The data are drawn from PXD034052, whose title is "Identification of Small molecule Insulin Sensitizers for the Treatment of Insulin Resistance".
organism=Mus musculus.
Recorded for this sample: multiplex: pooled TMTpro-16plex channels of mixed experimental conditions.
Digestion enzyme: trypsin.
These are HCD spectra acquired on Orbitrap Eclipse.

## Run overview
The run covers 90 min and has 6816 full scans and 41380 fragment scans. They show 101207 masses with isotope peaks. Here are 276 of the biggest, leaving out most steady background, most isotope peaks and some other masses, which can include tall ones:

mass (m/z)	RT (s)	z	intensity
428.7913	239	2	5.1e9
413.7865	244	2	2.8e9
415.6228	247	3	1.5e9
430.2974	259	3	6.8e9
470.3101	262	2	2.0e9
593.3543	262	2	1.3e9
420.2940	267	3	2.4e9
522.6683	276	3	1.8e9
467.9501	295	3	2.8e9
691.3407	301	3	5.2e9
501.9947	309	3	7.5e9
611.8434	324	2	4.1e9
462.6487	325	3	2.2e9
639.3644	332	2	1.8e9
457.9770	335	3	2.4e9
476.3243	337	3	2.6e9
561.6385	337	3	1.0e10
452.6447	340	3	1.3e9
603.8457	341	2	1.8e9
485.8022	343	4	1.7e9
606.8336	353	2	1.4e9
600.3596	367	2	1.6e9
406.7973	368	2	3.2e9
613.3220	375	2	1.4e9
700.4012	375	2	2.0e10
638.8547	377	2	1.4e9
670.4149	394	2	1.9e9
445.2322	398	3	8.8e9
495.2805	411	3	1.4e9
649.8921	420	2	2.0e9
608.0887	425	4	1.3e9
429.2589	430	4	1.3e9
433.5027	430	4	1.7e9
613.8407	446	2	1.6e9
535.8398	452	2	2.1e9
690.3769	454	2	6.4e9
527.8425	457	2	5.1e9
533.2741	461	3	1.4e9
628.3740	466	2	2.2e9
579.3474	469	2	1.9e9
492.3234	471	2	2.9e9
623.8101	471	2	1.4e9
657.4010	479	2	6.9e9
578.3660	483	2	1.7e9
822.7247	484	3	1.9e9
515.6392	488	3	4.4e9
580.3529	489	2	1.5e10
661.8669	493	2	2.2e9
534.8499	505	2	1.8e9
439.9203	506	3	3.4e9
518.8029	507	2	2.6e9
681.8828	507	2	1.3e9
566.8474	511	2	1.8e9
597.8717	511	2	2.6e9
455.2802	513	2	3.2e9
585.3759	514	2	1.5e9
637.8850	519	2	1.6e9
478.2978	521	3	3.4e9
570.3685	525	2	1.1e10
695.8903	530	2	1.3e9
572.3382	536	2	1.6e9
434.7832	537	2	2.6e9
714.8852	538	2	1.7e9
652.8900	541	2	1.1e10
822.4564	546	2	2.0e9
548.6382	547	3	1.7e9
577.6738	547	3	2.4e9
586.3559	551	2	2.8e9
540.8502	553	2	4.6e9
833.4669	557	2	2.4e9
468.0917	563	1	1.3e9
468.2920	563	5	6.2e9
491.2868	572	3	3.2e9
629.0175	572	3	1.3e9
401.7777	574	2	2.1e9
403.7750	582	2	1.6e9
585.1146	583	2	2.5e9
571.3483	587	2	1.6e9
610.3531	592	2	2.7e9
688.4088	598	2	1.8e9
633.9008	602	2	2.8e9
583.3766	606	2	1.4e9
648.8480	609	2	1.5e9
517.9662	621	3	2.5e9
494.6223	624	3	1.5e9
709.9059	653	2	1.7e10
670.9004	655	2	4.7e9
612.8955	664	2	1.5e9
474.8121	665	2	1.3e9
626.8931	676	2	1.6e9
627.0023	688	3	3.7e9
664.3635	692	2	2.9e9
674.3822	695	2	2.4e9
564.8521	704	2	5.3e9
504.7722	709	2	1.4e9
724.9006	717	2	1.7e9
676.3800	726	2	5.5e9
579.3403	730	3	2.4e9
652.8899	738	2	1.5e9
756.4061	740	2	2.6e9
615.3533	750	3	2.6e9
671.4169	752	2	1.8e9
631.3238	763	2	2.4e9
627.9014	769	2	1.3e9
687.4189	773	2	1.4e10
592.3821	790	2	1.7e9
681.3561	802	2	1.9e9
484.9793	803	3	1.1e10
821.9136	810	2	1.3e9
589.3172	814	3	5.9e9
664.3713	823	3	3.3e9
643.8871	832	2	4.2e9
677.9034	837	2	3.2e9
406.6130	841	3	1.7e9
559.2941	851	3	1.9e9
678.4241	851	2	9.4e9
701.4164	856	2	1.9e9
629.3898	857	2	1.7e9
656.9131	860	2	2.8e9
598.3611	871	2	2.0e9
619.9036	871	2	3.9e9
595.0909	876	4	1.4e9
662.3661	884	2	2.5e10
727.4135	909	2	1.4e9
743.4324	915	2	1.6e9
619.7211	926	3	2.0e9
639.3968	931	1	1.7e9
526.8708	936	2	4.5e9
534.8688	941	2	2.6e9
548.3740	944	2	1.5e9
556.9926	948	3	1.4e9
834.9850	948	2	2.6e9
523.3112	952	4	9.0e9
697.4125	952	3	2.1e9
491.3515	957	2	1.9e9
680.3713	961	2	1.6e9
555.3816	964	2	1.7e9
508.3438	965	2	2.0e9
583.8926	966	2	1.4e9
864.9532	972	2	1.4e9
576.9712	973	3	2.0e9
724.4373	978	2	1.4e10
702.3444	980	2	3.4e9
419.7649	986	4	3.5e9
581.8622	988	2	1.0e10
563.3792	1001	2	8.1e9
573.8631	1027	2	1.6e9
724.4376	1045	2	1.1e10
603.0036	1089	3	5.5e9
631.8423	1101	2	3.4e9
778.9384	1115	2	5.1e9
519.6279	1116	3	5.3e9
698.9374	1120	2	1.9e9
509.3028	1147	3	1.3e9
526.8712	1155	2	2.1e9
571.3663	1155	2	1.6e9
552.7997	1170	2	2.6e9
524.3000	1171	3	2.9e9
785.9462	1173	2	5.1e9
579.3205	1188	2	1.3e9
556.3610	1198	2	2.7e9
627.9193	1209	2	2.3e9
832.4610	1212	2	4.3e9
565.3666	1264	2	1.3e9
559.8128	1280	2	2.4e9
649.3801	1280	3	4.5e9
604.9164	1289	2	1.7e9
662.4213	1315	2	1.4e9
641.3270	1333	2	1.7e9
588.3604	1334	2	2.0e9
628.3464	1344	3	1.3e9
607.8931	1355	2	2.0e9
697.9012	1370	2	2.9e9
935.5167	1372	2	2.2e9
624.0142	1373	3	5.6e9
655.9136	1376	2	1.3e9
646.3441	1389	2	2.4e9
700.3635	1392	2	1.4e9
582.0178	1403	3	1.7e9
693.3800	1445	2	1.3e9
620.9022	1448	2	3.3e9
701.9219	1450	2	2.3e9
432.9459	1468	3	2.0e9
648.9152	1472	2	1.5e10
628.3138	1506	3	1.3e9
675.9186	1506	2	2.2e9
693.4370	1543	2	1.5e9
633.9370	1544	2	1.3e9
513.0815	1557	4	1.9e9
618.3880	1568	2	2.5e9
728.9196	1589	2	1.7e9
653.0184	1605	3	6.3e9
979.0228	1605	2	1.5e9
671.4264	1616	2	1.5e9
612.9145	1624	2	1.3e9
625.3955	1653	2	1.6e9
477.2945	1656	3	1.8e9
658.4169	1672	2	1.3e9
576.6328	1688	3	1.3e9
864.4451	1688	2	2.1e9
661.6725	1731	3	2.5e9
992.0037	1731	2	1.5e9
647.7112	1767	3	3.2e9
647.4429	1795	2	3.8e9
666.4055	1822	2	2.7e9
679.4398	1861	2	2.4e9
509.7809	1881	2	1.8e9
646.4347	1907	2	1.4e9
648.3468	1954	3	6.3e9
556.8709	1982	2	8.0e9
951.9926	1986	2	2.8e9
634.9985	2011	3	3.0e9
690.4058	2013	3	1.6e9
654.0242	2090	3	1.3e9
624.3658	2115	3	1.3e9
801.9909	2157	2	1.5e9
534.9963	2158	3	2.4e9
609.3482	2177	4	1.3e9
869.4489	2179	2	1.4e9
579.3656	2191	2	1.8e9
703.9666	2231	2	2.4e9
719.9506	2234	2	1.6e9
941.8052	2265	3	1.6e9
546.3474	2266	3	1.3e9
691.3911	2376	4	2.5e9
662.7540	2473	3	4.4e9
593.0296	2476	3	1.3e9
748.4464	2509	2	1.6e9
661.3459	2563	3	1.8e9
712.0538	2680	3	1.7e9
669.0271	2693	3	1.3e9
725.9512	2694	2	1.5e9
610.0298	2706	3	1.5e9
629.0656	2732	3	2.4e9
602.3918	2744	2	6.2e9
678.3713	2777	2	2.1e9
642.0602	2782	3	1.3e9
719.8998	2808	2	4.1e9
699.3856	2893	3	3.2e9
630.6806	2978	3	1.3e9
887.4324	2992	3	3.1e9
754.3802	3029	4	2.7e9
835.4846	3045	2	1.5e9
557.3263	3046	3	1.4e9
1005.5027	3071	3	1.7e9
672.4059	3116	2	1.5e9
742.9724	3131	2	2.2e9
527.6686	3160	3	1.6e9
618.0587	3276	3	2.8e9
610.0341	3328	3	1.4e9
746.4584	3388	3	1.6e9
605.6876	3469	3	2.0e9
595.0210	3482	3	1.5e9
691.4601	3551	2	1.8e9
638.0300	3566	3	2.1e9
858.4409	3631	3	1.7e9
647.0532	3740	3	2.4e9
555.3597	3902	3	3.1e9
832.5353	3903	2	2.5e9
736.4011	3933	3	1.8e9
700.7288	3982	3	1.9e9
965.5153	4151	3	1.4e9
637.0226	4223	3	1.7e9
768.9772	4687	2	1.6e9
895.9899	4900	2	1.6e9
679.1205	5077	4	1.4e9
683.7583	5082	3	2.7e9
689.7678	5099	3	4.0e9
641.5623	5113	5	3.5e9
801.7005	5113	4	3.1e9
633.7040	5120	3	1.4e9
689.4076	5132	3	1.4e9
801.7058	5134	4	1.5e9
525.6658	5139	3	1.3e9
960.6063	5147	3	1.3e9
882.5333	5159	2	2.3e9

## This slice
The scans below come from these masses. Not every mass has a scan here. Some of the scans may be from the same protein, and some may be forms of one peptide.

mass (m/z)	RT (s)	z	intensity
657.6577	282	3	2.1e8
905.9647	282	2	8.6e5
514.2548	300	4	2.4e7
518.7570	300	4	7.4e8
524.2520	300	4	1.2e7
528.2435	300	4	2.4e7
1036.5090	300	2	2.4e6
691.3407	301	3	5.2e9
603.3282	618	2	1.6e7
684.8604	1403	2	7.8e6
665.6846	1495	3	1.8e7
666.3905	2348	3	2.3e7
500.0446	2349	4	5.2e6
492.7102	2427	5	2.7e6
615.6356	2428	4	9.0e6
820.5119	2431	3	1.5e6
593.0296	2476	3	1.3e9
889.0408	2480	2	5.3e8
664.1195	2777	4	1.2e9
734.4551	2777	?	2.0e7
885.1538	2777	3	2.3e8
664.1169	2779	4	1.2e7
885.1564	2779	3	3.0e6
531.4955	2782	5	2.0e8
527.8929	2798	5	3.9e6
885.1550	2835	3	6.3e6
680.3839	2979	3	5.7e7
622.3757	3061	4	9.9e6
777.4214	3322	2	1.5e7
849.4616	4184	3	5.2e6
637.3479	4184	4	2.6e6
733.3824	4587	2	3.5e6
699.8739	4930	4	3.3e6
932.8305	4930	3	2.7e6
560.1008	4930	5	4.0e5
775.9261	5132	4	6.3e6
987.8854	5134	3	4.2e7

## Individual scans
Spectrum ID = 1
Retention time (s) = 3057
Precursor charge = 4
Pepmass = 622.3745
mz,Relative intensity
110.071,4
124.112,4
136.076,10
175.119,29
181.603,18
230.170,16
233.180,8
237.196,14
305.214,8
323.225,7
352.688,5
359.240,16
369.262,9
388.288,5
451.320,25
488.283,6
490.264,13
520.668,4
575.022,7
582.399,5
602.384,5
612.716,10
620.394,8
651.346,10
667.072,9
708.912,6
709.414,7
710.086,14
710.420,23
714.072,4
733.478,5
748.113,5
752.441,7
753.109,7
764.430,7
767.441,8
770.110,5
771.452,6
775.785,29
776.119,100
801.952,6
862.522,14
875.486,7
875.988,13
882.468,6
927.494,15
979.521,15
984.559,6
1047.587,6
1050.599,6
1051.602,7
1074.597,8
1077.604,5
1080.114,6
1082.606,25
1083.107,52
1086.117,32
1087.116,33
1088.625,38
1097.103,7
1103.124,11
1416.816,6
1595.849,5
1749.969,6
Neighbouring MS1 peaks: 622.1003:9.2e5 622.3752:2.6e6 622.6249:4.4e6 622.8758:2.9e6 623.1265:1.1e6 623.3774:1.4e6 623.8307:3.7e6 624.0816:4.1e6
Suggested sequence: (+304.21)-K(+304.21)FWGK(+304.21)YLYEIAR
Chance of being right: 99%
From: Albumin (ALB, P02769, Bos taurus), a common contaminant
Annotation:
* 175.12 = y1
* 359.24 = y3
* 488.28 = y4
* 651.35 = y5
* 764.43 = y6
* 927.49 = y7
* 1416.82 = y9
* 708.91 = y9(2+)
* 801.95 = y10(2+)
* 1749.97 = y11
* 875.49 = y11(2+)
* 369.26 = b1(2+)
* 520.67 = b5(3+)
* 575.02 = b6(3+)
* 612.72 = b7(3+)
* 667.07 = b8(3+)
* 710.09 = b9(3+)
* 771.45 = b11(3+)
* 136.08 = Imm-Y
* 305.21 = whole tag
* 709.41 = y9(2+) 13C
* 710.42 = b9(3+) 13C
* 875.99 = y11(2+) 13C

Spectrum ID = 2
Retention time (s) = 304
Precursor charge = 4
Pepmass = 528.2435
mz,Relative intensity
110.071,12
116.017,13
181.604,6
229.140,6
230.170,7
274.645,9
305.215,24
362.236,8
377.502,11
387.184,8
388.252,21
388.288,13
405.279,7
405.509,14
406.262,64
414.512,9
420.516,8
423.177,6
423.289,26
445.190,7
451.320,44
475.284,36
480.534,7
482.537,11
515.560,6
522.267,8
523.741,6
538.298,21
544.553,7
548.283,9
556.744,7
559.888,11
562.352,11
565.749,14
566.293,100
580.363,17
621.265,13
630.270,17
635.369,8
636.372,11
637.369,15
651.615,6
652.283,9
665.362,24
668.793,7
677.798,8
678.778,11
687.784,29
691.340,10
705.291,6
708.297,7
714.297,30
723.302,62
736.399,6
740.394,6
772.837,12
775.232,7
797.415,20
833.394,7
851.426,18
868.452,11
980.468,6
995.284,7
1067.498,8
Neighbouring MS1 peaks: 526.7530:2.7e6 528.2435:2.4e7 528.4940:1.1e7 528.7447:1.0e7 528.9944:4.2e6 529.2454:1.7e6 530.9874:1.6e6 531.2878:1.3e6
Suggested sequence: unknown

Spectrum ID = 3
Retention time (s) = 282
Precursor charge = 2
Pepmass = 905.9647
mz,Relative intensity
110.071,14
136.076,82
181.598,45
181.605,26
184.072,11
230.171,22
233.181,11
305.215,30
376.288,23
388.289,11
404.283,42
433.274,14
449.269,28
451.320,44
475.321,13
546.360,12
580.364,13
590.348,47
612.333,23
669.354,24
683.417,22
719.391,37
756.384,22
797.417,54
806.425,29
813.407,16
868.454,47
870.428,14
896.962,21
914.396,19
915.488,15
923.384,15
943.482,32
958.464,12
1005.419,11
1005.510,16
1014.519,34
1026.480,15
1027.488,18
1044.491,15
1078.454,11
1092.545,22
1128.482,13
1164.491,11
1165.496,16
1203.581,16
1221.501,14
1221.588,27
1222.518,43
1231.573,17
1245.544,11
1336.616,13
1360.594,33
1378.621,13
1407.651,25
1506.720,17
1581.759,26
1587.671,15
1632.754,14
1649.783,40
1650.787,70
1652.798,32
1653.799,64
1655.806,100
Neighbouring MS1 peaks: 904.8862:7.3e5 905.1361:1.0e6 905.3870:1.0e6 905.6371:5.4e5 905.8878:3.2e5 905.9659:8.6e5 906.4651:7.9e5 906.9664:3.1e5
Suggested sequence: (+304.21)-VADESHAGC(+57.02)EK(+304.21)
Chance of being right: 99%
From: Albumin (ALB, P02769, Bos taurus), a common contaminant
Annotation:
* 451.32 = y1
* 580.36 = y2
* 797.42 = y4
* 868.45 = y5
* 1005.51 = y6
* 1092.55 = y7
* 1221.59 = y8
* 1336.62 = y9
* 1407.65 = y10
* 404.28 = b1
* 475.32 = b2
* 590.35 = b3
* 719.39 = b4
* 806.43 = b5
* 943.48 = b6
* 1014.52 = b7
* 1231.57 = b9
* 1203.58 = y8-18
* 376.29 = a1
* 915.49 = a6
* 896.96 = parent-18(2+)
* 110.07 = Imm-H
* 305.22 = whole tag

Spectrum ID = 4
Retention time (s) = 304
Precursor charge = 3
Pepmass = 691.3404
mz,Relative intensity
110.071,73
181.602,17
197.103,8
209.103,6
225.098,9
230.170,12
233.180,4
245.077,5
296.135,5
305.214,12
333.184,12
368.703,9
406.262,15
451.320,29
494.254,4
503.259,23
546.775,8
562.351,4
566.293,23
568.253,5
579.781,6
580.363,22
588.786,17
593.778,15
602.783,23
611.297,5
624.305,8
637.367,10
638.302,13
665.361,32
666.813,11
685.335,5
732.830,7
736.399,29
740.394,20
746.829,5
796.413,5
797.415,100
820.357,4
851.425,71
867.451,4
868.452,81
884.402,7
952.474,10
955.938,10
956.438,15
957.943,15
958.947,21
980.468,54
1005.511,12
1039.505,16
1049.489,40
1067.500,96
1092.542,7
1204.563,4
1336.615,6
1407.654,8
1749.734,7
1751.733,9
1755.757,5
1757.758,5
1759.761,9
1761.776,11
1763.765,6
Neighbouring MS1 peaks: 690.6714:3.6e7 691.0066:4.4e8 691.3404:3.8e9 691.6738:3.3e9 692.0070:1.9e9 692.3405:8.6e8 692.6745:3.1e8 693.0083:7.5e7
Compared with scan 3, the neutral mass is about 261.08 Da heavier. Recurring here: scan 3's y1, y2, y4, y5, y6, y7, y9 and y10. Shifted by that mass: scan 3's b1 to 665.36 (b3 here), b2 to 736.40 (b4 here), b3 to 851.43 (b5 here), b4 to 980.47 (b6 here), b5 to 1067.50 (b7 here).
Suggested sequence: (+304.21)-TC(+57.02)VADESHAGC(+57.02)EK(+304.21)
Chance of being right: 99%
From: Albumin (ALB, P02769, Bos taurus), a common contaminant
Annotation:
* 451.32 = y1
* 580.36 = y2
* 740.39 = y3
* 797.42 = y4
* 868.45 = y5
* 1005.51 = y6
* 503.26 = y6(2+)
* 1092.54 = y7
* 546.78 = y7(2+)
* 611.30 = y8(2+)
* 1336.62 = y9
* 1407.65 = y10
* 406.26 = b1
* 566.29 = b2
* 665.36 = b3
* 736.40 = b4
* 851.43 = b5
* 980.47 = b6
* 1067.50 = b7
* 1204.56 = b8
* 602.78 = b8(2+)
* 638.30 = b9(2+)
* 666.81 = b10(2+)
* 746.83 = b11(2+)
* 562.35 = y2-18
* 494.25 = y6-18(2+)
* 1049.49 = b7-18
* 593.78 = b8-18(2+)
* 637.37 = a3
* 952.47 = a6
* 1039.51 = a7
* 685.34 = parent-18(3+)
* 197.10 = int(SH-28)
* 209.10 = int(HA)
* 225.10 = int(SH)
* 245.08 = int(DE)
* 296.14 = int(SHA)
* 110.07 = Imm-H
* 305.21 = whole tag

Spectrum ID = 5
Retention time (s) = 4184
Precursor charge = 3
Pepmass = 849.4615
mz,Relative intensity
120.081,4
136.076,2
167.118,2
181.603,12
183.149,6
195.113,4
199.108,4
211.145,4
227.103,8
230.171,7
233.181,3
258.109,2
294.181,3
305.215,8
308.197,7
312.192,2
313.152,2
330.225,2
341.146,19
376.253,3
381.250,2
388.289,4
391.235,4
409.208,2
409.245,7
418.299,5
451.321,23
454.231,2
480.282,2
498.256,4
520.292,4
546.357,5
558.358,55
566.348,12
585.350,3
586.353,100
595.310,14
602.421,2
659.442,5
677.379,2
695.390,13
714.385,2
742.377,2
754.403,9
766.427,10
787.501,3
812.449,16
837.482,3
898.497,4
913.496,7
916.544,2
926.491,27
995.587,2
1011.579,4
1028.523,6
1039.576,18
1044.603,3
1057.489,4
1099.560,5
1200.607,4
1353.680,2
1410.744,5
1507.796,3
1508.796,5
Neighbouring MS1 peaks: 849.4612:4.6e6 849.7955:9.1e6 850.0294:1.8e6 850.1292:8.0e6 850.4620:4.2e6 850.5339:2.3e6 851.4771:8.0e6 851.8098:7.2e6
Suggested sequence: (+304.21)-D(-18.01)AIPENLPPLTADFAEDK(+304.21)
Chance of being right: 85%
Other contenders: another sequence or form [15%]
From: Albumin (ALB, P02769, Bos taurus), a common contaminant
Annotation:
* 451.32 = y1
* 566.35 = y2
* 695.39 = y3
* 766.43 = y4
* 913.50 = y5
* 1028.52 = y6
* 1099.56 = y7
* 1200.61 = y8
* 1410.74 = y10
* 1507.80 = y11
* 754.40 = y11(2+)
* 586.35 = b3
* 812.45 = b5
* 926.49 = b6
* 1039.58 = b7
* 677.38 = y3-18
* 558.36 = a3
* 898.50 = a6
* 1011.58 = a7
* 167.12 = int(PP-28)
* 183.15 = int(IP-28)
* 195.11 = int(PP)
* 199.11 = int(PE-28)
* 211.15 = int(IP)
* 227.10 = int(PE)
* 294.18 = int(PLT-18)
* 308.20 = int(LPP)
* 312.19 = int(PLT)
* 341.15 = int(PEN)
* 409.25 = int(PPLT)
* 454.23 = int(IPEN)
* 480.28 = int(PPLTA)
* 498.26 = int(PLTAD)
* 595.31 = int(PPLTAD)
* 120.08 = Imm-F
* 305.22 = whole tag
* 1508.80 = y11 13C

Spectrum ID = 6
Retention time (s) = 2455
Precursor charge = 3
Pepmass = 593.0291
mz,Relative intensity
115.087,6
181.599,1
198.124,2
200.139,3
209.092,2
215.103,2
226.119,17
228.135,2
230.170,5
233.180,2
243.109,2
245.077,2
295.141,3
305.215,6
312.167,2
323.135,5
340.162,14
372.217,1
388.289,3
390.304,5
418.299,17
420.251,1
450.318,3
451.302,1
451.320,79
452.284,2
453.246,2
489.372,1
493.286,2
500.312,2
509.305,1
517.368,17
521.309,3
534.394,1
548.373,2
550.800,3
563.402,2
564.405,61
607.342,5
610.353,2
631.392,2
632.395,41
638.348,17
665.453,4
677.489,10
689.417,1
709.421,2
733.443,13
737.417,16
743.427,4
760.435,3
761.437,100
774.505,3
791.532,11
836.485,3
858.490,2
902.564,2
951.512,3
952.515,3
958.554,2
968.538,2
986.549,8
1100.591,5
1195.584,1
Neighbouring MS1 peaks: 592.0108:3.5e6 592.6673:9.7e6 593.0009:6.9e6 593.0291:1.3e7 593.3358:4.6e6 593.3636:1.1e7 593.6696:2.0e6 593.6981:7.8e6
Suggested sequence: (+304.21)-LVDEPQNLIK(+304.21)
Chance of being right: 99%
From: Albumin (ALB, P02769, Bos taurus), a common contaminant
Annotation:
* 451.32 = y1
* 564.41 = y2
* 677.49 = y3
* 791.53 = y4
* 418.30 = b1
* 517.37 = b2
* 632.40 = b3
* 761.44 = b4
* 858.49 = b5
* 986.55 = b6
* 1100.59 = b7
* 774.51 = y4-17
* 902.56 = y5-17
* 500.31 = y6-17(2+)
* 743.43 = b4-18
* 968.54 = b6-18
* 390.30 = a1
* 489.37 = a2
* 733.44 = a4
* 958.55 = a6
* 198.12 = int(PQ-28)
* 200.14 = int(NL-28)
* 215.10 = int(VD)
* 226.12 = int(PQ)
* 228.14 = int(NL)
* 243.11 = int(QN)
* 245.08 = int(DE)
* 340.16 = int(PQN)
* 453.25 = int(PQNL)
* 305.22 = whole tag

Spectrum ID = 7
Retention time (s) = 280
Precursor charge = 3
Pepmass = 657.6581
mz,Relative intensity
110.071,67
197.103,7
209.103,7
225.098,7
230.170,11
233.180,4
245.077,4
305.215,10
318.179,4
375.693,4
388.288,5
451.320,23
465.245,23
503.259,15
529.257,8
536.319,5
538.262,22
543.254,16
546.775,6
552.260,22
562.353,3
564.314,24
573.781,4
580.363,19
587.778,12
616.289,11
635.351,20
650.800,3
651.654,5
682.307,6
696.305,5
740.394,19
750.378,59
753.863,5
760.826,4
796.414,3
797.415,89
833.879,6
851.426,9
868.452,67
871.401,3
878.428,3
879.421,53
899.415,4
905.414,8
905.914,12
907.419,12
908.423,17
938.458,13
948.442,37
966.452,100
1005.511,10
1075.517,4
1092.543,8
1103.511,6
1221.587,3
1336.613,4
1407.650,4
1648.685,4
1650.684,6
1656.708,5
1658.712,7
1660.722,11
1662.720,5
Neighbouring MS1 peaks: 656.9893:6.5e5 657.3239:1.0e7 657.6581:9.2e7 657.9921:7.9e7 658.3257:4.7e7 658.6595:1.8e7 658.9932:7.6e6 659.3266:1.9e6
Against scan 4, the neutral mass is about 101.05 Da lighter. Shared peaks include that scan's y4, y5, y6, y6(2+), y7, y7(2+), y9 and y10. Shifted by that mass: scan 4's b2 to 465.25 (b1 here), b3 to 564.31 (b2 here), b4 to 635.35 (b3 here), b5 to 750.38 (b4 here), b6 to 879.42 (b5 here).
Suggested sequence: (+304.21)-C(+57.02)VADESHAGC(+57.02)EK(+304.21)
Chance of being right: 99%
From: Albumin (ALB, P02769, Bos taurus), a common contaminant
Annotation:
* 451.32 = y1
* 580.36 = y2
* 740.39 = y3
* 797.42 = y4
* 868.45 = y5
* 1005.51 = y6
* 503.26 = y6(2+)
* 1092.54 = y7
* 546.78 = y7(2+)
* 1221.59 = y8
* 1336.61 = y9
* 1407.65 = y10
* 753.86 = y11(2+)
* 465.25 = b1
* 564.31 = b2
* 635.35 = b3
* 750.38 = b4
* 879.42 = b5
* 966.45 = b6
* 1103.51 = b7
* 552.26 = b7(2+)
* 587.78 = b8(2+)
* 616.29 = b9(2+)
* 696.31 = b10(2+)
* 760.83 = b11(2+)
* 562.35 = y2-18
* 851.43 = y5-17
* 1075.52 = y7-17
* 538.26 = y7-17(2+)
* 948.44 = b6-18
* 543.25 = b7-18(2+)
* 536.32 = a2
* 938.46 = a6
* 651.65 = parent-18(3+)
* 197.10 = int(SH-28)
* 209.10 = int(HA)
* 225.10 = int(SH)
* 245.08 = int(DE)
* 110.07 = Imm-H
* 305.22 = whole tag

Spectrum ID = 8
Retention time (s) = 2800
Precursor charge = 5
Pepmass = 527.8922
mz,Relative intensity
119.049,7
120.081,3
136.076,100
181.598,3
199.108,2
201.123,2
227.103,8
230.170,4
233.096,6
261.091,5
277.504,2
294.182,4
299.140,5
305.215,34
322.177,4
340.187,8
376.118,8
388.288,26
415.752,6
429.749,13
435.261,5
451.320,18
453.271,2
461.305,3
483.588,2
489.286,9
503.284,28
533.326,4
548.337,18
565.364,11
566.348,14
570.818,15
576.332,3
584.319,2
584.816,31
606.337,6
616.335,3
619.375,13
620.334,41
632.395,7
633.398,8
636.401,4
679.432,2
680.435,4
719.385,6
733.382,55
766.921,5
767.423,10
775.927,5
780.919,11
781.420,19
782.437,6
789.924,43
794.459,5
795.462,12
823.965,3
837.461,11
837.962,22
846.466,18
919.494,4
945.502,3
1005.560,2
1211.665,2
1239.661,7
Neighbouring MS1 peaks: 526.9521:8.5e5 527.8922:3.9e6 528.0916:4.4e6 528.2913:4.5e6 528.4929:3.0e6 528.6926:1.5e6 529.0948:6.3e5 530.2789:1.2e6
Suggested sequence: no confident match

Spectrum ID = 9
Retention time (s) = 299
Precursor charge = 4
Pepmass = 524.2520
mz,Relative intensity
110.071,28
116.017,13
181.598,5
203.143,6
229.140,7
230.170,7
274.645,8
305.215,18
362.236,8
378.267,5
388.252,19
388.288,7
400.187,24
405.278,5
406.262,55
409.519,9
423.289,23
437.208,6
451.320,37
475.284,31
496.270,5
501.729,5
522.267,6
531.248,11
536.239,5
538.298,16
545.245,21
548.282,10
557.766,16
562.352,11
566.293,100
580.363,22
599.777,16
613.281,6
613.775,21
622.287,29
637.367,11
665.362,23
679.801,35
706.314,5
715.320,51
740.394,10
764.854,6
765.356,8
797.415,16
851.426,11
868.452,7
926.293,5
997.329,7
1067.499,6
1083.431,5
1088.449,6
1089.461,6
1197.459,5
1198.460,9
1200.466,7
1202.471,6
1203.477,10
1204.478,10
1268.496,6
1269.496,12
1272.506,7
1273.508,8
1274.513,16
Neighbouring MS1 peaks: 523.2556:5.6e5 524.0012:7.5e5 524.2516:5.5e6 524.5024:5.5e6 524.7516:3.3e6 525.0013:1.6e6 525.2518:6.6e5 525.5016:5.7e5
Suggested sequence: unknown

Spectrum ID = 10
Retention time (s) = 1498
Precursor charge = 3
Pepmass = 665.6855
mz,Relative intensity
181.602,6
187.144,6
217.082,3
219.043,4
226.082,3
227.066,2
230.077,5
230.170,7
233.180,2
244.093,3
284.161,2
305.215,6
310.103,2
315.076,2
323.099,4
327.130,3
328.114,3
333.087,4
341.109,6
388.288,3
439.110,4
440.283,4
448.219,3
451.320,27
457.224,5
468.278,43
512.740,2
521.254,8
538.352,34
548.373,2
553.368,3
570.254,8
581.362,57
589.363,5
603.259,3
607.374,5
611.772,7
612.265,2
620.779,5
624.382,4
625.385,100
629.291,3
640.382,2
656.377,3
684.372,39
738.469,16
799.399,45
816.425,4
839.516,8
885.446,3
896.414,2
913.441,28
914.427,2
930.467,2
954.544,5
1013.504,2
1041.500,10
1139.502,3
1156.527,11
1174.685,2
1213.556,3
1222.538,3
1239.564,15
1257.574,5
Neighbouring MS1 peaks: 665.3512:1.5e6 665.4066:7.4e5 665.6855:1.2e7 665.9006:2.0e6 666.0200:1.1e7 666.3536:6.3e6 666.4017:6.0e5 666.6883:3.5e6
Suggested sequence: (+304.21)-YICDNQDTISSK(+304.21)
Chance of being right: 99%
From: Albumin (ALB, P02769, Bos taurus), a common contaminant
Annotation:
* 451.32 = y1
* 538.35 = y2
* 625.39 = y3
* 738.47 = y4
* 839.52 = y5
* 954.54 = y6
* 468.28 = b1
* 581.36 = b2
* 684.37 = b3
* 799.40 = b4
* 913.44 = b5
* 1041.50 = b6
* 1156.53 = b7
* 1257.57 = b8
* 607.37 = y3-18
* 896.41 = b5-17
* 1139.50 = b7-17
* 1239.56 = b8-18
* 440.28 = a1
* 553.37 = a2
* 656.38 = a3
* 885.45 = a5
* 1013.50 = a6
* 217.08 = int(DT)
* 219.04 = int(CD)
* 230.08 = int(DN)
* 244.09 = int(QD)
* 333.09 = int(CDN)
* 305.22 = whole tag

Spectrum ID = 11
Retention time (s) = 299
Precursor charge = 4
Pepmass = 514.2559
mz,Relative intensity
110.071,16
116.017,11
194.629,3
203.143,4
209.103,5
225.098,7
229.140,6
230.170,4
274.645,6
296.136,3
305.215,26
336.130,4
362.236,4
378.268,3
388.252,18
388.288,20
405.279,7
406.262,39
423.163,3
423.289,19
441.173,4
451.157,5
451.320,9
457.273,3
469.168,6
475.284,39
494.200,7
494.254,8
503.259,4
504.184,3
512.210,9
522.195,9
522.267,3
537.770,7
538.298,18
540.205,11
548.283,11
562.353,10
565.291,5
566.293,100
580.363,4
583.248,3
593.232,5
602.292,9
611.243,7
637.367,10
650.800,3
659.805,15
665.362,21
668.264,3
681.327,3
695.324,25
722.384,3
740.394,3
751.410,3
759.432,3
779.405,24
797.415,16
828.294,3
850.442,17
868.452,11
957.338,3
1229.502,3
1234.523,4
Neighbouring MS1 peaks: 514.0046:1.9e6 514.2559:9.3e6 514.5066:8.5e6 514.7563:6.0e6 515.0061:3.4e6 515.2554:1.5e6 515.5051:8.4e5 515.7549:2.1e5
Suggested sequence: unassigned

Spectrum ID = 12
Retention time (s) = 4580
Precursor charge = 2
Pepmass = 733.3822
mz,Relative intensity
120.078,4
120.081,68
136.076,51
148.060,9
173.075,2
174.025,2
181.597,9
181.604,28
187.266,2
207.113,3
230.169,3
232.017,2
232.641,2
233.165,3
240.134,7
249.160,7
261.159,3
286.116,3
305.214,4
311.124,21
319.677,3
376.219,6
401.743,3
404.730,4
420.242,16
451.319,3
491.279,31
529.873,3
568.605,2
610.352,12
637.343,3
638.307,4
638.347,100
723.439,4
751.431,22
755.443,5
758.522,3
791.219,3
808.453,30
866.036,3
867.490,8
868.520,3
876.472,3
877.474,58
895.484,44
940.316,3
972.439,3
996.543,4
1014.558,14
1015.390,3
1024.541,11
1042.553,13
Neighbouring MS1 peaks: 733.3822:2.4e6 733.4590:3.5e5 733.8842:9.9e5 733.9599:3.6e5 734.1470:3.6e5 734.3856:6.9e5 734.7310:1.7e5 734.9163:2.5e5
Suggested sequence: (+304.21)-DAFLGSFLYE
Chance of being right: 99%
From: Albumin (ALB, P02769, Bos taurus), a common contaminant
Annotation:
* 148.06 = y1
* 311.12 = y2
* 420.24 = b1
* 491.28 = b2
* 638.35 = b3
* 751.43 = b4
* 808.45 = b5
* 895.48 = b6
* 1042.55 = b7
* 877.47 = b6-18
* 1024.54 = b7-18
* 610.35 = a3
* 723.44 = a4
* 867.49 = a6
* 1014.56 = a7
* 233.17 = int(FL-28)
* 261.16 = int(FL)
* 120.08 = Imm-F
* 136.08 = Imm-Y
* 305.21 = whole tag

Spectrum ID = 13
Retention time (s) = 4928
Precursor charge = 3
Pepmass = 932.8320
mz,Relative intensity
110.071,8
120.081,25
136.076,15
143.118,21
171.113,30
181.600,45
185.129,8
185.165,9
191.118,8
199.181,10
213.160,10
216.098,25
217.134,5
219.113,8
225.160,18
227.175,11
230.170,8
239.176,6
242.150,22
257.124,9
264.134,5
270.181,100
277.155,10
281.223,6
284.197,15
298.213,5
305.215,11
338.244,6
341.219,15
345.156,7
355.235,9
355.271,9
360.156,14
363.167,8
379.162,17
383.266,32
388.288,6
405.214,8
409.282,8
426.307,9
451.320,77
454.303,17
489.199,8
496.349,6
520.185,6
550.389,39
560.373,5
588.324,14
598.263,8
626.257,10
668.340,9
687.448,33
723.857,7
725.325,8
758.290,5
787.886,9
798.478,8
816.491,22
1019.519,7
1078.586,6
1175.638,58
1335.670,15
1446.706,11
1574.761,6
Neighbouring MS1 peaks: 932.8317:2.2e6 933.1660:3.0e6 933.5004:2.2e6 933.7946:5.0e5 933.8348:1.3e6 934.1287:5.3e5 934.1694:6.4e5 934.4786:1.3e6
Suggested sequence: GLVLIAFSQYLQQC(+57.02)PFDEHVK(+304.21)
Chance of being right: 99%
From: Albumin (ALB, P02769, Bos taurus), a common contaminant
Annotation:
* 451.32 = y1
* 550.39 = y2
* 687.45 = y3
* 816.49 = y4
* 1078.59 = y6
* 1175.64 = y7
* 588.32 = y7(2+)
* 1335.67 = y8
* 668.34 = y8(2+)
* 171.11 = b2
* 270.18 = b3
* 383.27 = b4
* 496.35 = b5
* 798.48 = y4-18
* 1446.71 = y9-17
* 723.86 = y9-17(2+)
* 1574.76 = y10-17
* 787.89 = y10-17(2+)
* 143.12 = a2
* 355.27 = a4
* 185.13 = int(IA)
* 185.17 = int(LV-28)
* 191.12 = int(AF-28)
* 199.18 = int(LI-28)
* 213.16 = int(LV)
* 216.10 = int(SQ)
* 219.11 = int(AF)
* 227.18 = int(LI)
* 242.15 = int(LQ)
* 257.12 = int(QQ)
* 277.16 = int(YL)
* 298.21 = int(LIA)
* 345.16 = int(FSQ-18)
* 360.16 = int(PFD)
* 363.17 = int(FSQ)
* 379.16 = int(SQY)
* 405.21 = int(QYL)
* 489.20 = int(PFDE)
* 520.19 = int(C(+57.02)PFD)
* 626.26 = int(PFDEH)
* 725.33 = int(PFDEHV)
* 110.07 = Imm-H
* 120.08 = Imm-F
* 136.08 = Imm-Y
* 305.22 = whole tag

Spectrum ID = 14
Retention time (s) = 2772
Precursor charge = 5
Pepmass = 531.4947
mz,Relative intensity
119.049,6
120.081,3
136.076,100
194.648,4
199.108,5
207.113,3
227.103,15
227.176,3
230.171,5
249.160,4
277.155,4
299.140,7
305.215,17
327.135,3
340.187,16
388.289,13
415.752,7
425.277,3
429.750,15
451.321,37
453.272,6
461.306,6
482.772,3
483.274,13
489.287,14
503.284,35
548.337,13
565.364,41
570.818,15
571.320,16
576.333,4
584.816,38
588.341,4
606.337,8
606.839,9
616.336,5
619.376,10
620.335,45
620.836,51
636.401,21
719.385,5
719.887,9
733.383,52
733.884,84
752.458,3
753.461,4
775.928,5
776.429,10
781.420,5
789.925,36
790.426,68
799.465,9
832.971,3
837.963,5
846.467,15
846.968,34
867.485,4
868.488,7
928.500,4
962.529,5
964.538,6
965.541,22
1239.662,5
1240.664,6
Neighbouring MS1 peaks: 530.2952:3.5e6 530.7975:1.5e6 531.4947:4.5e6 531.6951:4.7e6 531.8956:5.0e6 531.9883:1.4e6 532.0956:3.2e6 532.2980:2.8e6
Suggested sequence: (+304.21)-RHPYFYAPELLYYANK(+304.21)
Chance of being right: 99%
From: Albumin (ALB, P02769, Bos taurus), a common contaminant
Annotation:
* 451.32 = y1
* 565.36 = y2
* 636.40 = y3
* 799.47 = y4
* 962.53 = y5
* 429.75 = b4(2+)
* 503.28 = b5(2+)
* 584.82 = b6(2+)
* 1239.66 = b7
* 620.34 = b7(2+)
* 733.38 = b9(2+)
* 789.93 = b10(2+)
* 846.47 = b11(2+)
* 548.34 = y2-17
* 619.38 = y3-17
* 199.11 = int(PE-28)
* 227.10 = int(PE)
* 227.18 = int(LL)
* 249.16 = int(LY-28)
* 277.16 = int(LY)
* 299.14 = int(YY-28)
* 327.14 = int(YY)
* 340.19 = int(PEL)
* 453.27 = int(PELL)
* 616.34 = int(PELLY)
* 120.08 = Imm-F
* 136.08 = Imm-Y
* 305.22 = whole tag
* 620.84 = b7(2+) 13C
* 733.88 = b9(2+) 13C
* 1240.66 = b7 13C

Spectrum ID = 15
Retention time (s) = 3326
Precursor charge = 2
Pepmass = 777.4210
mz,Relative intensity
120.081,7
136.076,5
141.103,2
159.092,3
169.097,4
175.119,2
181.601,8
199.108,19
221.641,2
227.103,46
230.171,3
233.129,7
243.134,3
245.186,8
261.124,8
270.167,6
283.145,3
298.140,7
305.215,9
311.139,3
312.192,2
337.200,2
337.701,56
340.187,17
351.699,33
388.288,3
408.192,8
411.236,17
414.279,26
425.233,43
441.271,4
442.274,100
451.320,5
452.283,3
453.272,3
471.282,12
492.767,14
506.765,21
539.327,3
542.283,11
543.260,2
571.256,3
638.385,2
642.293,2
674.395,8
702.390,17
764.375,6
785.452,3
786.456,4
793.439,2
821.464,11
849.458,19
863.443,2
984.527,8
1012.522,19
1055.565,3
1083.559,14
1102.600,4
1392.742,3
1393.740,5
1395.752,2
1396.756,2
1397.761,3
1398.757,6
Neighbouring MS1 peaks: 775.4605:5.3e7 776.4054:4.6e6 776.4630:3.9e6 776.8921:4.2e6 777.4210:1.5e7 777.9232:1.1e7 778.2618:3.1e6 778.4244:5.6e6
Suggested sequence: (+304.21)-HPYFYAPELL
Chance of being right: 99%
From: Albumin (ALB, P02769, Bos taurus), a common contaminant
Annotation:
* 245.19 = y2
* 471.28 = y4
* 442.27 = b1
* 539.33 = b2
* 702.39 = b3
* 849.46 = b4
* 1012.52 = b5
* 506.77 = b5(2+)
* 1083.56 = b6
* 542.28 = b6(2+)
* 453.27 = y4-18
* 414.28 = a1
* 674.40 = a3
* 821.46 = a4
* 984.53 = a5
* 1055.57 = a6
* 298.14 = int(APE)
* 340.19 = int(PEL)
* 408.19 = int(PYF)
* 571.26 = int(PYFY)
* 642.29 = int(PYFYA)
* 120.08 = Imm-F
* 136.08 = Imm-Y
* 305.22 = whole tag

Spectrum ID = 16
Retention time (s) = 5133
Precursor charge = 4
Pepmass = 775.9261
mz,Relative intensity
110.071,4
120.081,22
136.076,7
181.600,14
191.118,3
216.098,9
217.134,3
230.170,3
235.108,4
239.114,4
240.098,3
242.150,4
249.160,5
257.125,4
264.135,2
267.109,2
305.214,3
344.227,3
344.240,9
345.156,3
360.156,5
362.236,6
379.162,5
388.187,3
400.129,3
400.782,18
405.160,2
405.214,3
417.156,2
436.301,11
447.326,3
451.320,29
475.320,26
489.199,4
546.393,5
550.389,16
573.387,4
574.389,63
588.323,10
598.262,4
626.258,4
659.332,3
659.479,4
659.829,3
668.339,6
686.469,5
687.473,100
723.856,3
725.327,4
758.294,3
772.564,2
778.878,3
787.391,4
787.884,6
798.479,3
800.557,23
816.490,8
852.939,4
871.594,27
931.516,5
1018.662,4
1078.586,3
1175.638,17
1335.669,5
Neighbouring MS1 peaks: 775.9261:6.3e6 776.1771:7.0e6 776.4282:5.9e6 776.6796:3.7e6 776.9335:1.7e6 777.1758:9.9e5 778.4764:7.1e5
Against scan 13, the neutral mass is about 304.20 Da heavier. Recurring here: scan 13's y1, y2, y4, y6, y7, y7(2+), y8 and y8(2+). Shifted by that mass: scan 13's b2 to 475.32, b3 to 574.39, b4 to 687.47, b5 to 800.56.
Suggested sequence: (+304.21)-GLVLIAFSQYLQQC(+57.02)PFDEHVK(+304.21)
Chance of being right: 99%
From: Albumin (ALB, P02769, Bos taurus), a common contaminant
Annotation:
* 451.32 = y1
* 550.39 = y2
* 344.23 = y3(2+)
* 816.49 = y4
* 931.52 = y5
* 1078.59 = y6
* 1175.64 = y7
* 588.32 = y7(2+)
* 1335.67 = y8
* 668.34 = y8(2+)
* 852.94 = y11(2+)
* 362.24 = b1
* 475.32 = b2
* 574.39 = b3
* 687.47 = b4
* 800.56 = b5
* 871.59 = b6
* 1018.66 = b7
* 798.48 = y4-18
* 659.33 = y8-18(2+)
* 659.83 = y8-17(2+)
* 723.86 = y9-17(2+)
* 787.39 = y10-18(2+)
* 787.88 = y10-17(2+)
* 447.33 = a2
* 546.39 = a3
* 659.48 = a4
* 772.56 = a5
* 216.10 = int(SQ)
* 235.11 = int(FS)
* 239.11 = int(EH-28)
* 242.15 = int(LQ)
* 257.13 = int(QQ)
* 267.11 = int(EH)
* 360.16 = int(PFD)
* 379.16 = int(SQY)
* 405.16 = int(C(+57.02)PF)
* 405.21 = int(QYL)
* 417.16 = int(QQC(+57.02))
* 489.20 = int(PFDE)
* 626.26 = int(PFDEH)
* 725.33 = int(PFDEHV)
* 110.07 = Imm-H
* 120.08 = Imm-F
* 136.08 = Imm-Y
* 305.21 = whole tag

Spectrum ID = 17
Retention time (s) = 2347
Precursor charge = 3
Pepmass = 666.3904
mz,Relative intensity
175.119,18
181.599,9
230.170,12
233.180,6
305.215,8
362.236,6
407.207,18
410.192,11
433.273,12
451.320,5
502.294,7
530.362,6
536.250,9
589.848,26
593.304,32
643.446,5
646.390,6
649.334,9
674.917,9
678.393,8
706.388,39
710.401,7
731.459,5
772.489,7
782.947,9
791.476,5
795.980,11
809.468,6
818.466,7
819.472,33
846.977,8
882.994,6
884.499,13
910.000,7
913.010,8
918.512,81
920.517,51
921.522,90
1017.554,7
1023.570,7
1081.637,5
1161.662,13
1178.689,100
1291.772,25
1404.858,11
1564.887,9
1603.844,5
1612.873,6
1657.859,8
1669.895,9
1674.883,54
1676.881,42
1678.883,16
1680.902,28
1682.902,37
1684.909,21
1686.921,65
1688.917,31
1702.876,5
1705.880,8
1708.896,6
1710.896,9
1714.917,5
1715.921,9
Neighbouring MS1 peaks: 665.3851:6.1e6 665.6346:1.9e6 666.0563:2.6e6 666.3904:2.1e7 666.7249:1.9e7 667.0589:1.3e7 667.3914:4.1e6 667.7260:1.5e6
Suggested sequence: (+304.21)-GAC(+57.02)LLPK(+304.21)IETMR
Chance of being right: 99%
From: Albumin (ALB, P02769, Bos taurus), a common contaminant
Annotation:
* 175.12 = y1
* 407.21 = y3
* 536.25 = y4
* 649.33 = y5
* 1081.64 = y6
* 1178.69 = y7
* 589.85 = y7(2+)
* 1291.77 = y8
* 646.39 = y8(2+)
* 1404.86 = y9
* 1564.89 = y10
* 782.95 = y10(2+)
* 818.47 = y11(2+)
* 362.24 = b1
* 433.27 = b2
* 593.30 = b3
* 706.39 = b4
* 819.47 = b5
* 674.92 = b7(2+)
* 731.46 = b8(2+)
* 795.98 = b9(2+)
* 1161.66 = y7-17
* 809.47 = y11-18(2+)
* 678.39 = a4
* 791.48 = a5
* 643.45 = int(LPK(+304.21))
* 772.49 = int(PK(+304.21)IE)
* 305.22 = whole tag

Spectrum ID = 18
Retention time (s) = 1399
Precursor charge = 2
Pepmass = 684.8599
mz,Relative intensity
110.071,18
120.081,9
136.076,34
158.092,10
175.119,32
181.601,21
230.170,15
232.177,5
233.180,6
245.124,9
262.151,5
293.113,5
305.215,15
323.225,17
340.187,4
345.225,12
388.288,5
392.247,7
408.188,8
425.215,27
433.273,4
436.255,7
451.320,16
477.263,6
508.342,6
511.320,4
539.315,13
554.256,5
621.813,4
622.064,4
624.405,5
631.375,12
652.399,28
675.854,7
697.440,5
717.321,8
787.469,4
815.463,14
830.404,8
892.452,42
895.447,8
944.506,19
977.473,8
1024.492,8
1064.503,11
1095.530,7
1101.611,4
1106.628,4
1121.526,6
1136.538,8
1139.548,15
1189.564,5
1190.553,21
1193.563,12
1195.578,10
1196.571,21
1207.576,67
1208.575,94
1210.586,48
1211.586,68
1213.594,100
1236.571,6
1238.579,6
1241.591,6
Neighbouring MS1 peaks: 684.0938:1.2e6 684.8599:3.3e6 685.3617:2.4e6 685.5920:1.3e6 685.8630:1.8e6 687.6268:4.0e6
Suggested sequence: (+304.21)-SFLYEYSR
Chance of being right: 99%
From: Albumin (ALB, P02769, Bos taurus), a common contaminant
Annotation:
* 175.12 = y1
* 262.15 = y2
* 425.22 = y3
* 554.26 = y4
* 717.32 = y5
* 830.40 = y6
* 977.47 = y7
* 392.25 = b1
* 539.32 = b2
* 652.40 = b3
* 815.46 = b4
* 944.51 = b5
* 158.09 = y1-17
* 245.12 = y2-17
* 408.19 = y3-17
* 511.32 = a2
* 624.41 = a3
* 787.47 = a4
* 675.85 = parent-18(2+)
* 120.08 = Imm-F
* 136.08 = Imm-Y
* 305.22 = whole tag

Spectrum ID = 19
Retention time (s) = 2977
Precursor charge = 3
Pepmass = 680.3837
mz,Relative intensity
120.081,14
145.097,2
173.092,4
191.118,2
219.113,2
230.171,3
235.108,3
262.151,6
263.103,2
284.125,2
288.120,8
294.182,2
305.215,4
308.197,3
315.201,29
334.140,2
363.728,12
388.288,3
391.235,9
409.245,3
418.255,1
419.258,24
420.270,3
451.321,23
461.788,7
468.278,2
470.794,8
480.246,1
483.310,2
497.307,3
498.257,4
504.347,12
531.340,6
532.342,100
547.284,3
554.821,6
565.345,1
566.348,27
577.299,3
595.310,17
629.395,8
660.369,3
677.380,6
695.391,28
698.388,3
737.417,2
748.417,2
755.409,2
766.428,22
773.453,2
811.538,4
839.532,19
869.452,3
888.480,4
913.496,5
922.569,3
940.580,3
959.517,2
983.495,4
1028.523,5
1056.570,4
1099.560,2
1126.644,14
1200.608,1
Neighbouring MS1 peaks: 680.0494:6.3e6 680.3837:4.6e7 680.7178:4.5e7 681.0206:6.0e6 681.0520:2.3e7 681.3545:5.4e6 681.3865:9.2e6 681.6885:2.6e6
Against scan 5, this peptide measures about 507.23 Da lighter. The peaks in common include that scan's y1, y2, y3, y4, y5, y6, y7 and y8. Shifted by that mass: scan 5's b6 to 419.26 (b1 here), b7 to 532.34 (b2 here).
Suggested sequence: (+304.21)-NLPPLTADFAEDK(+304.21)
Chance of being right: 99%
From: Albumin (ALB, P02769, Bos taurus), a common contaminant
Annotation:
* 451.32 = y1
* 566.35 = y2
* 695.39 = y3
* 766.43 = y4
* 913.50 = y5
* 1028.52 = y6
* 1099.56 = y7
* 1200.61 = y8
* 419.26 = b1
* 532.34 = b2
* 629.40 = b3
* 839.53 = b5
* 940.58 = b6
* 1126.64 = b8
* 677.38 = y3-18
* 748.42 = y4-18
* 922.57 = b6-18
* 504.35 = a2
* 811.54 = a5
* 145.10 = int(TA-28)
* 173.09 = int(TA)
* 191.12 = int(FA-28)
* 219.11 = int(FA)
* 235.11 = int(DF-28)
* 263.10 = int(DF)
* 288.12 = int(TAD)
* 308.20 = int(LPP)
* 334.14 = int(ADF)
* 409.25 = int(PPLT)
* 498.26 = int(PLTAD)
* 595.31 = int(PPLTAD)
* 120.08 = Imm-F
* 305.22 = whole tag

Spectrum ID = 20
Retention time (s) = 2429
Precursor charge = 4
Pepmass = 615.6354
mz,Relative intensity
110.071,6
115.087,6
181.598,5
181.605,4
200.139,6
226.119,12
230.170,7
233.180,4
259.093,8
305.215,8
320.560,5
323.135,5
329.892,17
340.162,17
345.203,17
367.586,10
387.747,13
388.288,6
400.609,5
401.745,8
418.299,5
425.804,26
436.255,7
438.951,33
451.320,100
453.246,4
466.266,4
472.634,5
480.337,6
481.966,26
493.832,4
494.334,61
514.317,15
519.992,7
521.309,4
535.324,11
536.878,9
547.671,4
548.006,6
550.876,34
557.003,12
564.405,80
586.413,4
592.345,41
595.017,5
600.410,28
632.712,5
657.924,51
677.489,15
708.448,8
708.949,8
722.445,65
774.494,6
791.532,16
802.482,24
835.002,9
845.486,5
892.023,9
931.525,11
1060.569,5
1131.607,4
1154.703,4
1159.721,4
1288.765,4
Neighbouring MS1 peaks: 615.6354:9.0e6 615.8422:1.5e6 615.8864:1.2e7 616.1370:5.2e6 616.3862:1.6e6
Compared with scan 6, this peptide measures about 682.45 Da heavier. Recurring here: scan 6's b1, y1, y2, y3 and y4.
Suggested sequence: (+304.21)-LK(+304.21)HLVDEPQNLIK(+304.21)
Chance of being right: 99%
From: Albumin (ALB, P02769, Bos taurus), a common contaminant
Annotation:
* 451.32 = y1
* 564.41 = y2
* 677.49 = y3
* 791.53 = y4
* 418.30 = b1
* 425.80 = b2(2+)
* 494.33 = b3(2+)
* 329.89 = b3(3+)
* 550.88 = b4(2+)
* 367.59 = b4(3+)
* 600.41 = b5(2+)
* 400.61 = b5(3+)
* 657.92 = b6(2+)
* 438.95 = b6(3+)
* 722.45 = b7(2+)
* 481.97 = b7(3+)
* 514.32 = b8(3+)
* 835.00 = b9(2+)
* 557.00 = b9(3+)
* 892.02 = b10(2+)
* 595.02 = b10(3+)
* 632.71 = b11(3+)
* 226.12 = int(PQ)
* 340.16 = int(PQN)
* 453.25 = int(PQNL)
* 110.07 = Imm-H
* 305.22 = whole tag

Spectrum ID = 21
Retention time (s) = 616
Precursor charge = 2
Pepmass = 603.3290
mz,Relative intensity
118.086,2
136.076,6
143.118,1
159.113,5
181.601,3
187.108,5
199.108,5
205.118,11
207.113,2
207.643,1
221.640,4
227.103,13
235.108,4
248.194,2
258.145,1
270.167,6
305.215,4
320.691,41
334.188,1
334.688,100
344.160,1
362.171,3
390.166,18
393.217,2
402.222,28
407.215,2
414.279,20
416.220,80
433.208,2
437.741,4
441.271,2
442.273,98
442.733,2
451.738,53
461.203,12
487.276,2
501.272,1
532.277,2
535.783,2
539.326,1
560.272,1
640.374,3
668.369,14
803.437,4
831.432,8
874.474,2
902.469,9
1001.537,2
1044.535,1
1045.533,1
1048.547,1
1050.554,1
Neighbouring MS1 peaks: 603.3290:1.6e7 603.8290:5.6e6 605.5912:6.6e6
Suggested sequence: (+304.21)-HPEYAVSV
Chance of being right: 99%
From: Albumin (ALB, P02769, Bos taurus), a common contaminant
Annotation:
* 118.09 = y1
* 205.12 = y2
* 442.27 = b1
* 539.33 = b2
* 668.37 = b3
* 831.43 = b4
* 416.22 = b4(2+)
* 902.47 = b5
* 451.74 = b5(2+)
* 1001.54 = b6
* 501.27 = b6(2+)
* 187.11 = y2-18
* 407.22 = b4-18(2+)
* 442.73 = b5-18(2+)
* 535.78 = b7-18(2+)
* 414.28 = a1
* 640.37 = a3
* 803.44 = a4
* 874.47 = a5
* 199.11 = int(PE-28)
* 207.11 = int(YA-28)
* 227.10 = int(PE)
* 235.11 = int(YA)
* 258.15 = int(AVS)
* 390.17 = int(PEY)
* 461.20 = int(PEYA)
* 560.27 = int(PEYAV)
* 136.08 = Imm-Y
* 305.22 = whole tag

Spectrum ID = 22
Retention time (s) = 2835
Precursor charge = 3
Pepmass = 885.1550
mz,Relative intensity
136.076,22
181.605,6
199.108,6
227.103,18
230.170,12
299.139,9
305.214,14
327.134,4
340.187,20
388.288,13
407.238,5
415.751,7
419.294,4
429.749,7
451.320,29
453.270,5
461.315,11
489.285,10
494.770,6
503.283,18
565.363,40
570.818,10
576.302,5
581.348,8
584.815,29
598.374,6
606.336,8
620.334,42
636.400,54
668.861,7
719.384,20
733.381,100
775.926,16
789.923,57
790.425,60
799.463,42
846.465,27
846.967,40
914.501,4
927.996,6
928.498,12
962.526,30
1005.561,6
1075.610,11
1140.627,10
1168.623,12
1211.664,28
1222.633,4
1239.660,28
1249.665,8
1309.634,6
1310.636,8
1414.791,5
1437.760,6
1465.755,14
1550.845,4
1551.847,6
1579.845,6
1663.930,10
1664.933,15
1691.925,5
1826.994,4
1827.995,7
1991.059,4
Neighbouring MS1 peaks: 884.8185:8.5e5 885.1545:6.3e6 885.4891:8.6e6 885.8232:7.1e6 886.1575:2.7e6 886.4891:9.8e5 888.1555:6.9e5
Same neutral mass as scan 14, in a different charge state. The peaks in common include scan 14's b9(2+), b10(2+), b11(2+), y1, y2, y3, y4 and y5.
Suggested sequence: (+304.21)-RHPYFYAPELLYYANK(+304.21)
Chance of being right: 99%
From: Albumin (ALB, P02769, Bos taurus), a common contaminant
Annotation:
* 451.32 = y1
* 565.36 = y2
* 636.40 = y3
* 799.46 = y4
* 962.53 = y5
* 1075.61 = y6
* 1414.79 = y9
* 461.32 = b1
* 598.37 = b2
* 429.75 = b4(2+)
* 1005.56 = b5
* 503.28 = b5(2+)
* 1168.62 = b6
* 584.82 = b6(2+)
* 1239.66 = b7
* 620.33 = b7(2+)
* 668.86 = b8(2+)
* 1465.76 = b9
* 733.38 = b9(2+)
* 789.92 = b10(2+)
* 1691.93 = b11
* 846.47 = b11(2+)
* 928.00 = b12(2+)
* 581.35 = b2-17
* 494.77 = b5-17(2+)
* 576.30 = b6-17(2+)
* 1222.63 = b7-17
* 1140.63 = a6
* 1211.66 = a7
* 1437.76 = a9
* 1663.93 = a11
* 199.11 = int(PE-28)
* 227.10 = int(PE)
* 299.14 = int(YY-28)
* 327.13 = int(YY)
* 340.19 = int(PEL)
* 453.27 = int(PELL)
* 136.08 = Imm-Y
* 305.21 = whole tag
* 790.43 = b10(2+) 13C
* 846.97 = b11(2+) 13C
* 928.50 = b12(2+) 13C
* 1664.93 = a11 13C

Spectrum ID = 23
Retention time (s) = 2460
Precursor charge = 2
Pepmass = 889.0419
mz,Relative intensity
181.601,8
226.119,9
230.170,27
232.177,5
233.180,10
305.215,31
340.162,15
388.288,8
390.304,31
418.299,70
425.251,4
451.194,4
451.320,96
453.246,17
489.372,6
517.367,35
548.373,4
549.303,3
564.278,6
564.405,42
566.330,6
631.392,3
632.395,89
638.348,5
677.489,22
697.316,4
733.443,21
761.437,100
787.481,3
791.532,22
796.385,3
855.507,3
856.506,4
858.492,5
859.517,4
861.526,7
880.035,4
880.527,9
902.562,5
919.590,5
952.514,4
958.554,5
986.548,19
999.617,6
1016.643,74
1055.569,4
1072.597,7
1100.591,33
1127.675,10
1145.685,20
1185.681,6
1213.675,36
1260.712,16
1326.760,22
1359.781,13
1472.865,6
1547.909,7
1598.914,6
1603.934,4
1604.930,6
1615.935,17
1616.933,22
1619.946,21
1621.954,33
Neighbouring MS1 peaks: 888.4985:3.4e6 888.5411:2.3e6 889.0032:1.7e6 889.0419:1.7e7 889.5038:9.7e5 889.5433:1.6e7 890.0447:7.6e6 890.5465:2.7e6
Same neutral mass as scan 6, at another charge and at about the same time. The peaks in common include that scan's b4, b5, b6, b7, y1, y2, y3 and y4.
Suggested sequence: (+304.21)-LVDEPQNLIK(+304.21)
Chance of being right: 99%
From: Albumin (ALB, P02769, Bos taurus), a common contaminant
Annotation:
* 451.32 = y1
* 564.41 = y2
* 677.49 = y3
* 791.53 = y4
* 919.59 = y5
* 1016.64 = y6
* 1145.69 = y7
* 1260.71 = y8
* 1359.78 = y9
* 418.30 = b1
* 517.37 = b2
* 632.40 = b3
* 761.44 = b4
* 858.49 = b5
* 986.55 = b6
* 1100.59 = b7
* 1213.68 = b8
* 1326.76 = b9
* 902.56 = y5-17
* 999.62 = y6-17
* 1127.68 = y7-18
* 390.30 = a1
* 489.37 = a2
* 733.44 = a4
* 958.55 = a6
* 1072.60 = a7
* 1185.68 = a8
* 880.04 = parent-18(2+)
* 880.53 = parent-17(2+)
* 226.12 = int(PQ)
* 340.16 = int(PQN)
* 453.25 = int(PQNL)
* 566.33 = int(PQNLI)
* 305.22 = whole tag

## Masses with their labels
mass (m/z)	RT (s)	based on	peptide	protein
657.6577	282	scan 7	(+304.21)-C(+57.02)VADESHAGC(+57.02)EK(+304.21)	ALB of Bos taurus, a contaminant
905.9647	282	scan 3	(+304.21)-VADESHAGC(+57.02)EK(+304.21)	ALB of Bos taurus, a contaminant
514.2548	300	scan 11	no label	-
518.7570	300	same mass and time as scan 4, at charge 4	(+304.21)-TC(+57.02)VADESHAGC(+57.02)EK(+304.21)	ALB of Bos taurus, a contaminant
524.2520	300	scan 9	no label	-
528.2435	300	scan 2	no label	-
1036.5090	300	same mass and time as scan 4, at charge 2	(+304.21)-TC(+57.02)VADESHAGC(+57.02)EK(+304.21)	ALB of Bos taurus, a contaminant
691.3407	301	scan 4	(+304.21)-TC(+57.02)VADESHAGC(+57.02)EK(+304.21)	ALB of Bos taurus, a contaminant
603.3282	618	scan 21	(+304.21)-HPEYAVSV	ALB of Bos taurus, a contaminant
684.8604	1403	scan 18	(+304.21)-SFLYEYSR	ALB of Bos taurus, a contaminant
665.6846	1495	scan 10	(+304.21)-YICDNQDTISSK(+304.21)	ALB of Bos taurus, a contaminant
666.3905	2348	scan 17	(+304.21)-GAC(+57.02)LLPK(+304.21)IETMR	ALB of Bos taurus, a contaminant
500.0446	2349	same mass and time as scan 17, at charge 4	(+304.21)-GAC(+57.02)LLPK(+304.21)IETMR	ALB of Bos taurus, a contaminant
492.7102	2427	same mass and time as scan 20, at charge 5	(+304.21)-LK(+304.21)HLVDEPQNLIK(+304.21)	ALB of Bos taurus, a contaminant
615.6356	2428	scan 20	(+304.21)-LK(+304.21)HLVDEPQNLIK(+304.21)	ALB of Bos taurus, a contaminant
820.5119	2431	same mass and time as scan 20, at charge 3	(+304.21)-LK(+304.21)HLVDEPQNLIK(+304.21)	ALB of Bos taurus, a contaminant
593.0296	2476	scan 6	(+304.21)-LVDEPQNLIK(+304.21)	ALB of Bos taurus, a contaminant
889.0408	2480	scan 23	(+304.21)-LVDEPQNLIK(+304.21)	ALB of Bos taurus, a contaminant
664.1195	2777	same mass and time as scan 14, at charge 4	(+304.21)-RHPYFYAPELLYYANK(+304.21)	ALB of Bos taurus, a contaminant
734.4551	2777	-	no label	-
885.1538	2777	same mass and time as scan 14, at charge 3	(+304.21)-RHPYFYAPELLYYANK(+304.21)	ALB of Bos taurus, a contaminant
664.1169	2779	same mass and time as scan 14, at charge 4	(+304.21)-RHPYFYAPELLYYANK(+304.21)	ALB of Bos taurus, a contaminant
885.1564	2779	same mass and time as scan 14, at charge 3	(+304.21)-RHPYFYAPELLYYANK(+304.21)	ALB of Bos taurus, a contaminant
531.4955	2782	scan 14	(+304.21)-RHPYFYAPELLYYANK(+304.21)	ALB of Bos taurus, a contaminant
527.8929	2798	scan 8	no label	-
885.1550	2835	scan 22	(+304.21)-RHPYFYAPELLYYANK(+304.21)	ALB of Bos taurus, a contaminant
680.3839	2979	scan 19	(+304.21)-NLPPLTADFAEDK(+304.21)	ALB of Bos taurus, a contaminant
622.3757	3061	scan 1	(+304.21)-K(+304.21)FWGK(+304.21)YLYEIAR	ALB of Bos taurus, a contaminant
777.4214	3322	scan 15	(+304.21)-HPYFYAPELL	ALB of Bos taurus, a contaminant
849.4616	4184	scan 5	(+304.21)-D(-18.01)AIPENLPPLTADFAEDK(+304.21)	ALB of Bos taurus, a contaminant
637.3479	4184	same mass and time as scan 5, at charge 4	(+304.21)-D(-18.01)AIPENLPPLTADFAEDK(+304.21)	ALB of Bos taurus, a contaminant
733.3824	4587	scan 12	(+304.21)-DAFLGSFLYE	ALB of Bos taurus, a contaminant
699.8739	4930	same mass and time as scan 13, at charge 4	GLVLIAFSQYLQQC(+57.02)PFDEHVK(+304.21)	ALB of Bos taurus, a contaminant
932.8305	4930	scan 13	GLVLIAFSQYLQQC(+57.02)PFDEHVK(+304.21)	ALB of Bos taurus, a contaminant
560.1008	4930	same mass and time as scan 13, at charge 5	GLVLIAFSQYLQQC(+57.02)PFDEHVK(+304.21)	ALB of Bos taurus, a contaminant
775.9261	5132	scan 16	(+304.21)-GLVLIAFSQYLQQC(+57.02)PFDEHVK(+304.21)	ALB of Bos taurus, a contaminant
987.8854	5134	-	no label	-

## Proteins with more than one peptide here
- Scans 1, 3, 4, 5, 6, 7, 10, 12, 13, 14, 15, 16, 17, 18, 19, 20, 21, 22 and 23: 16 peptides of Albumin (ALB, P02769, Bos taurus), a common contaminant. These scans cover residues 45-65, 76-88, 156-183, 198-209, 286-297, 319-336, 347-359, 361-368 and 400-412 of its 607 residues.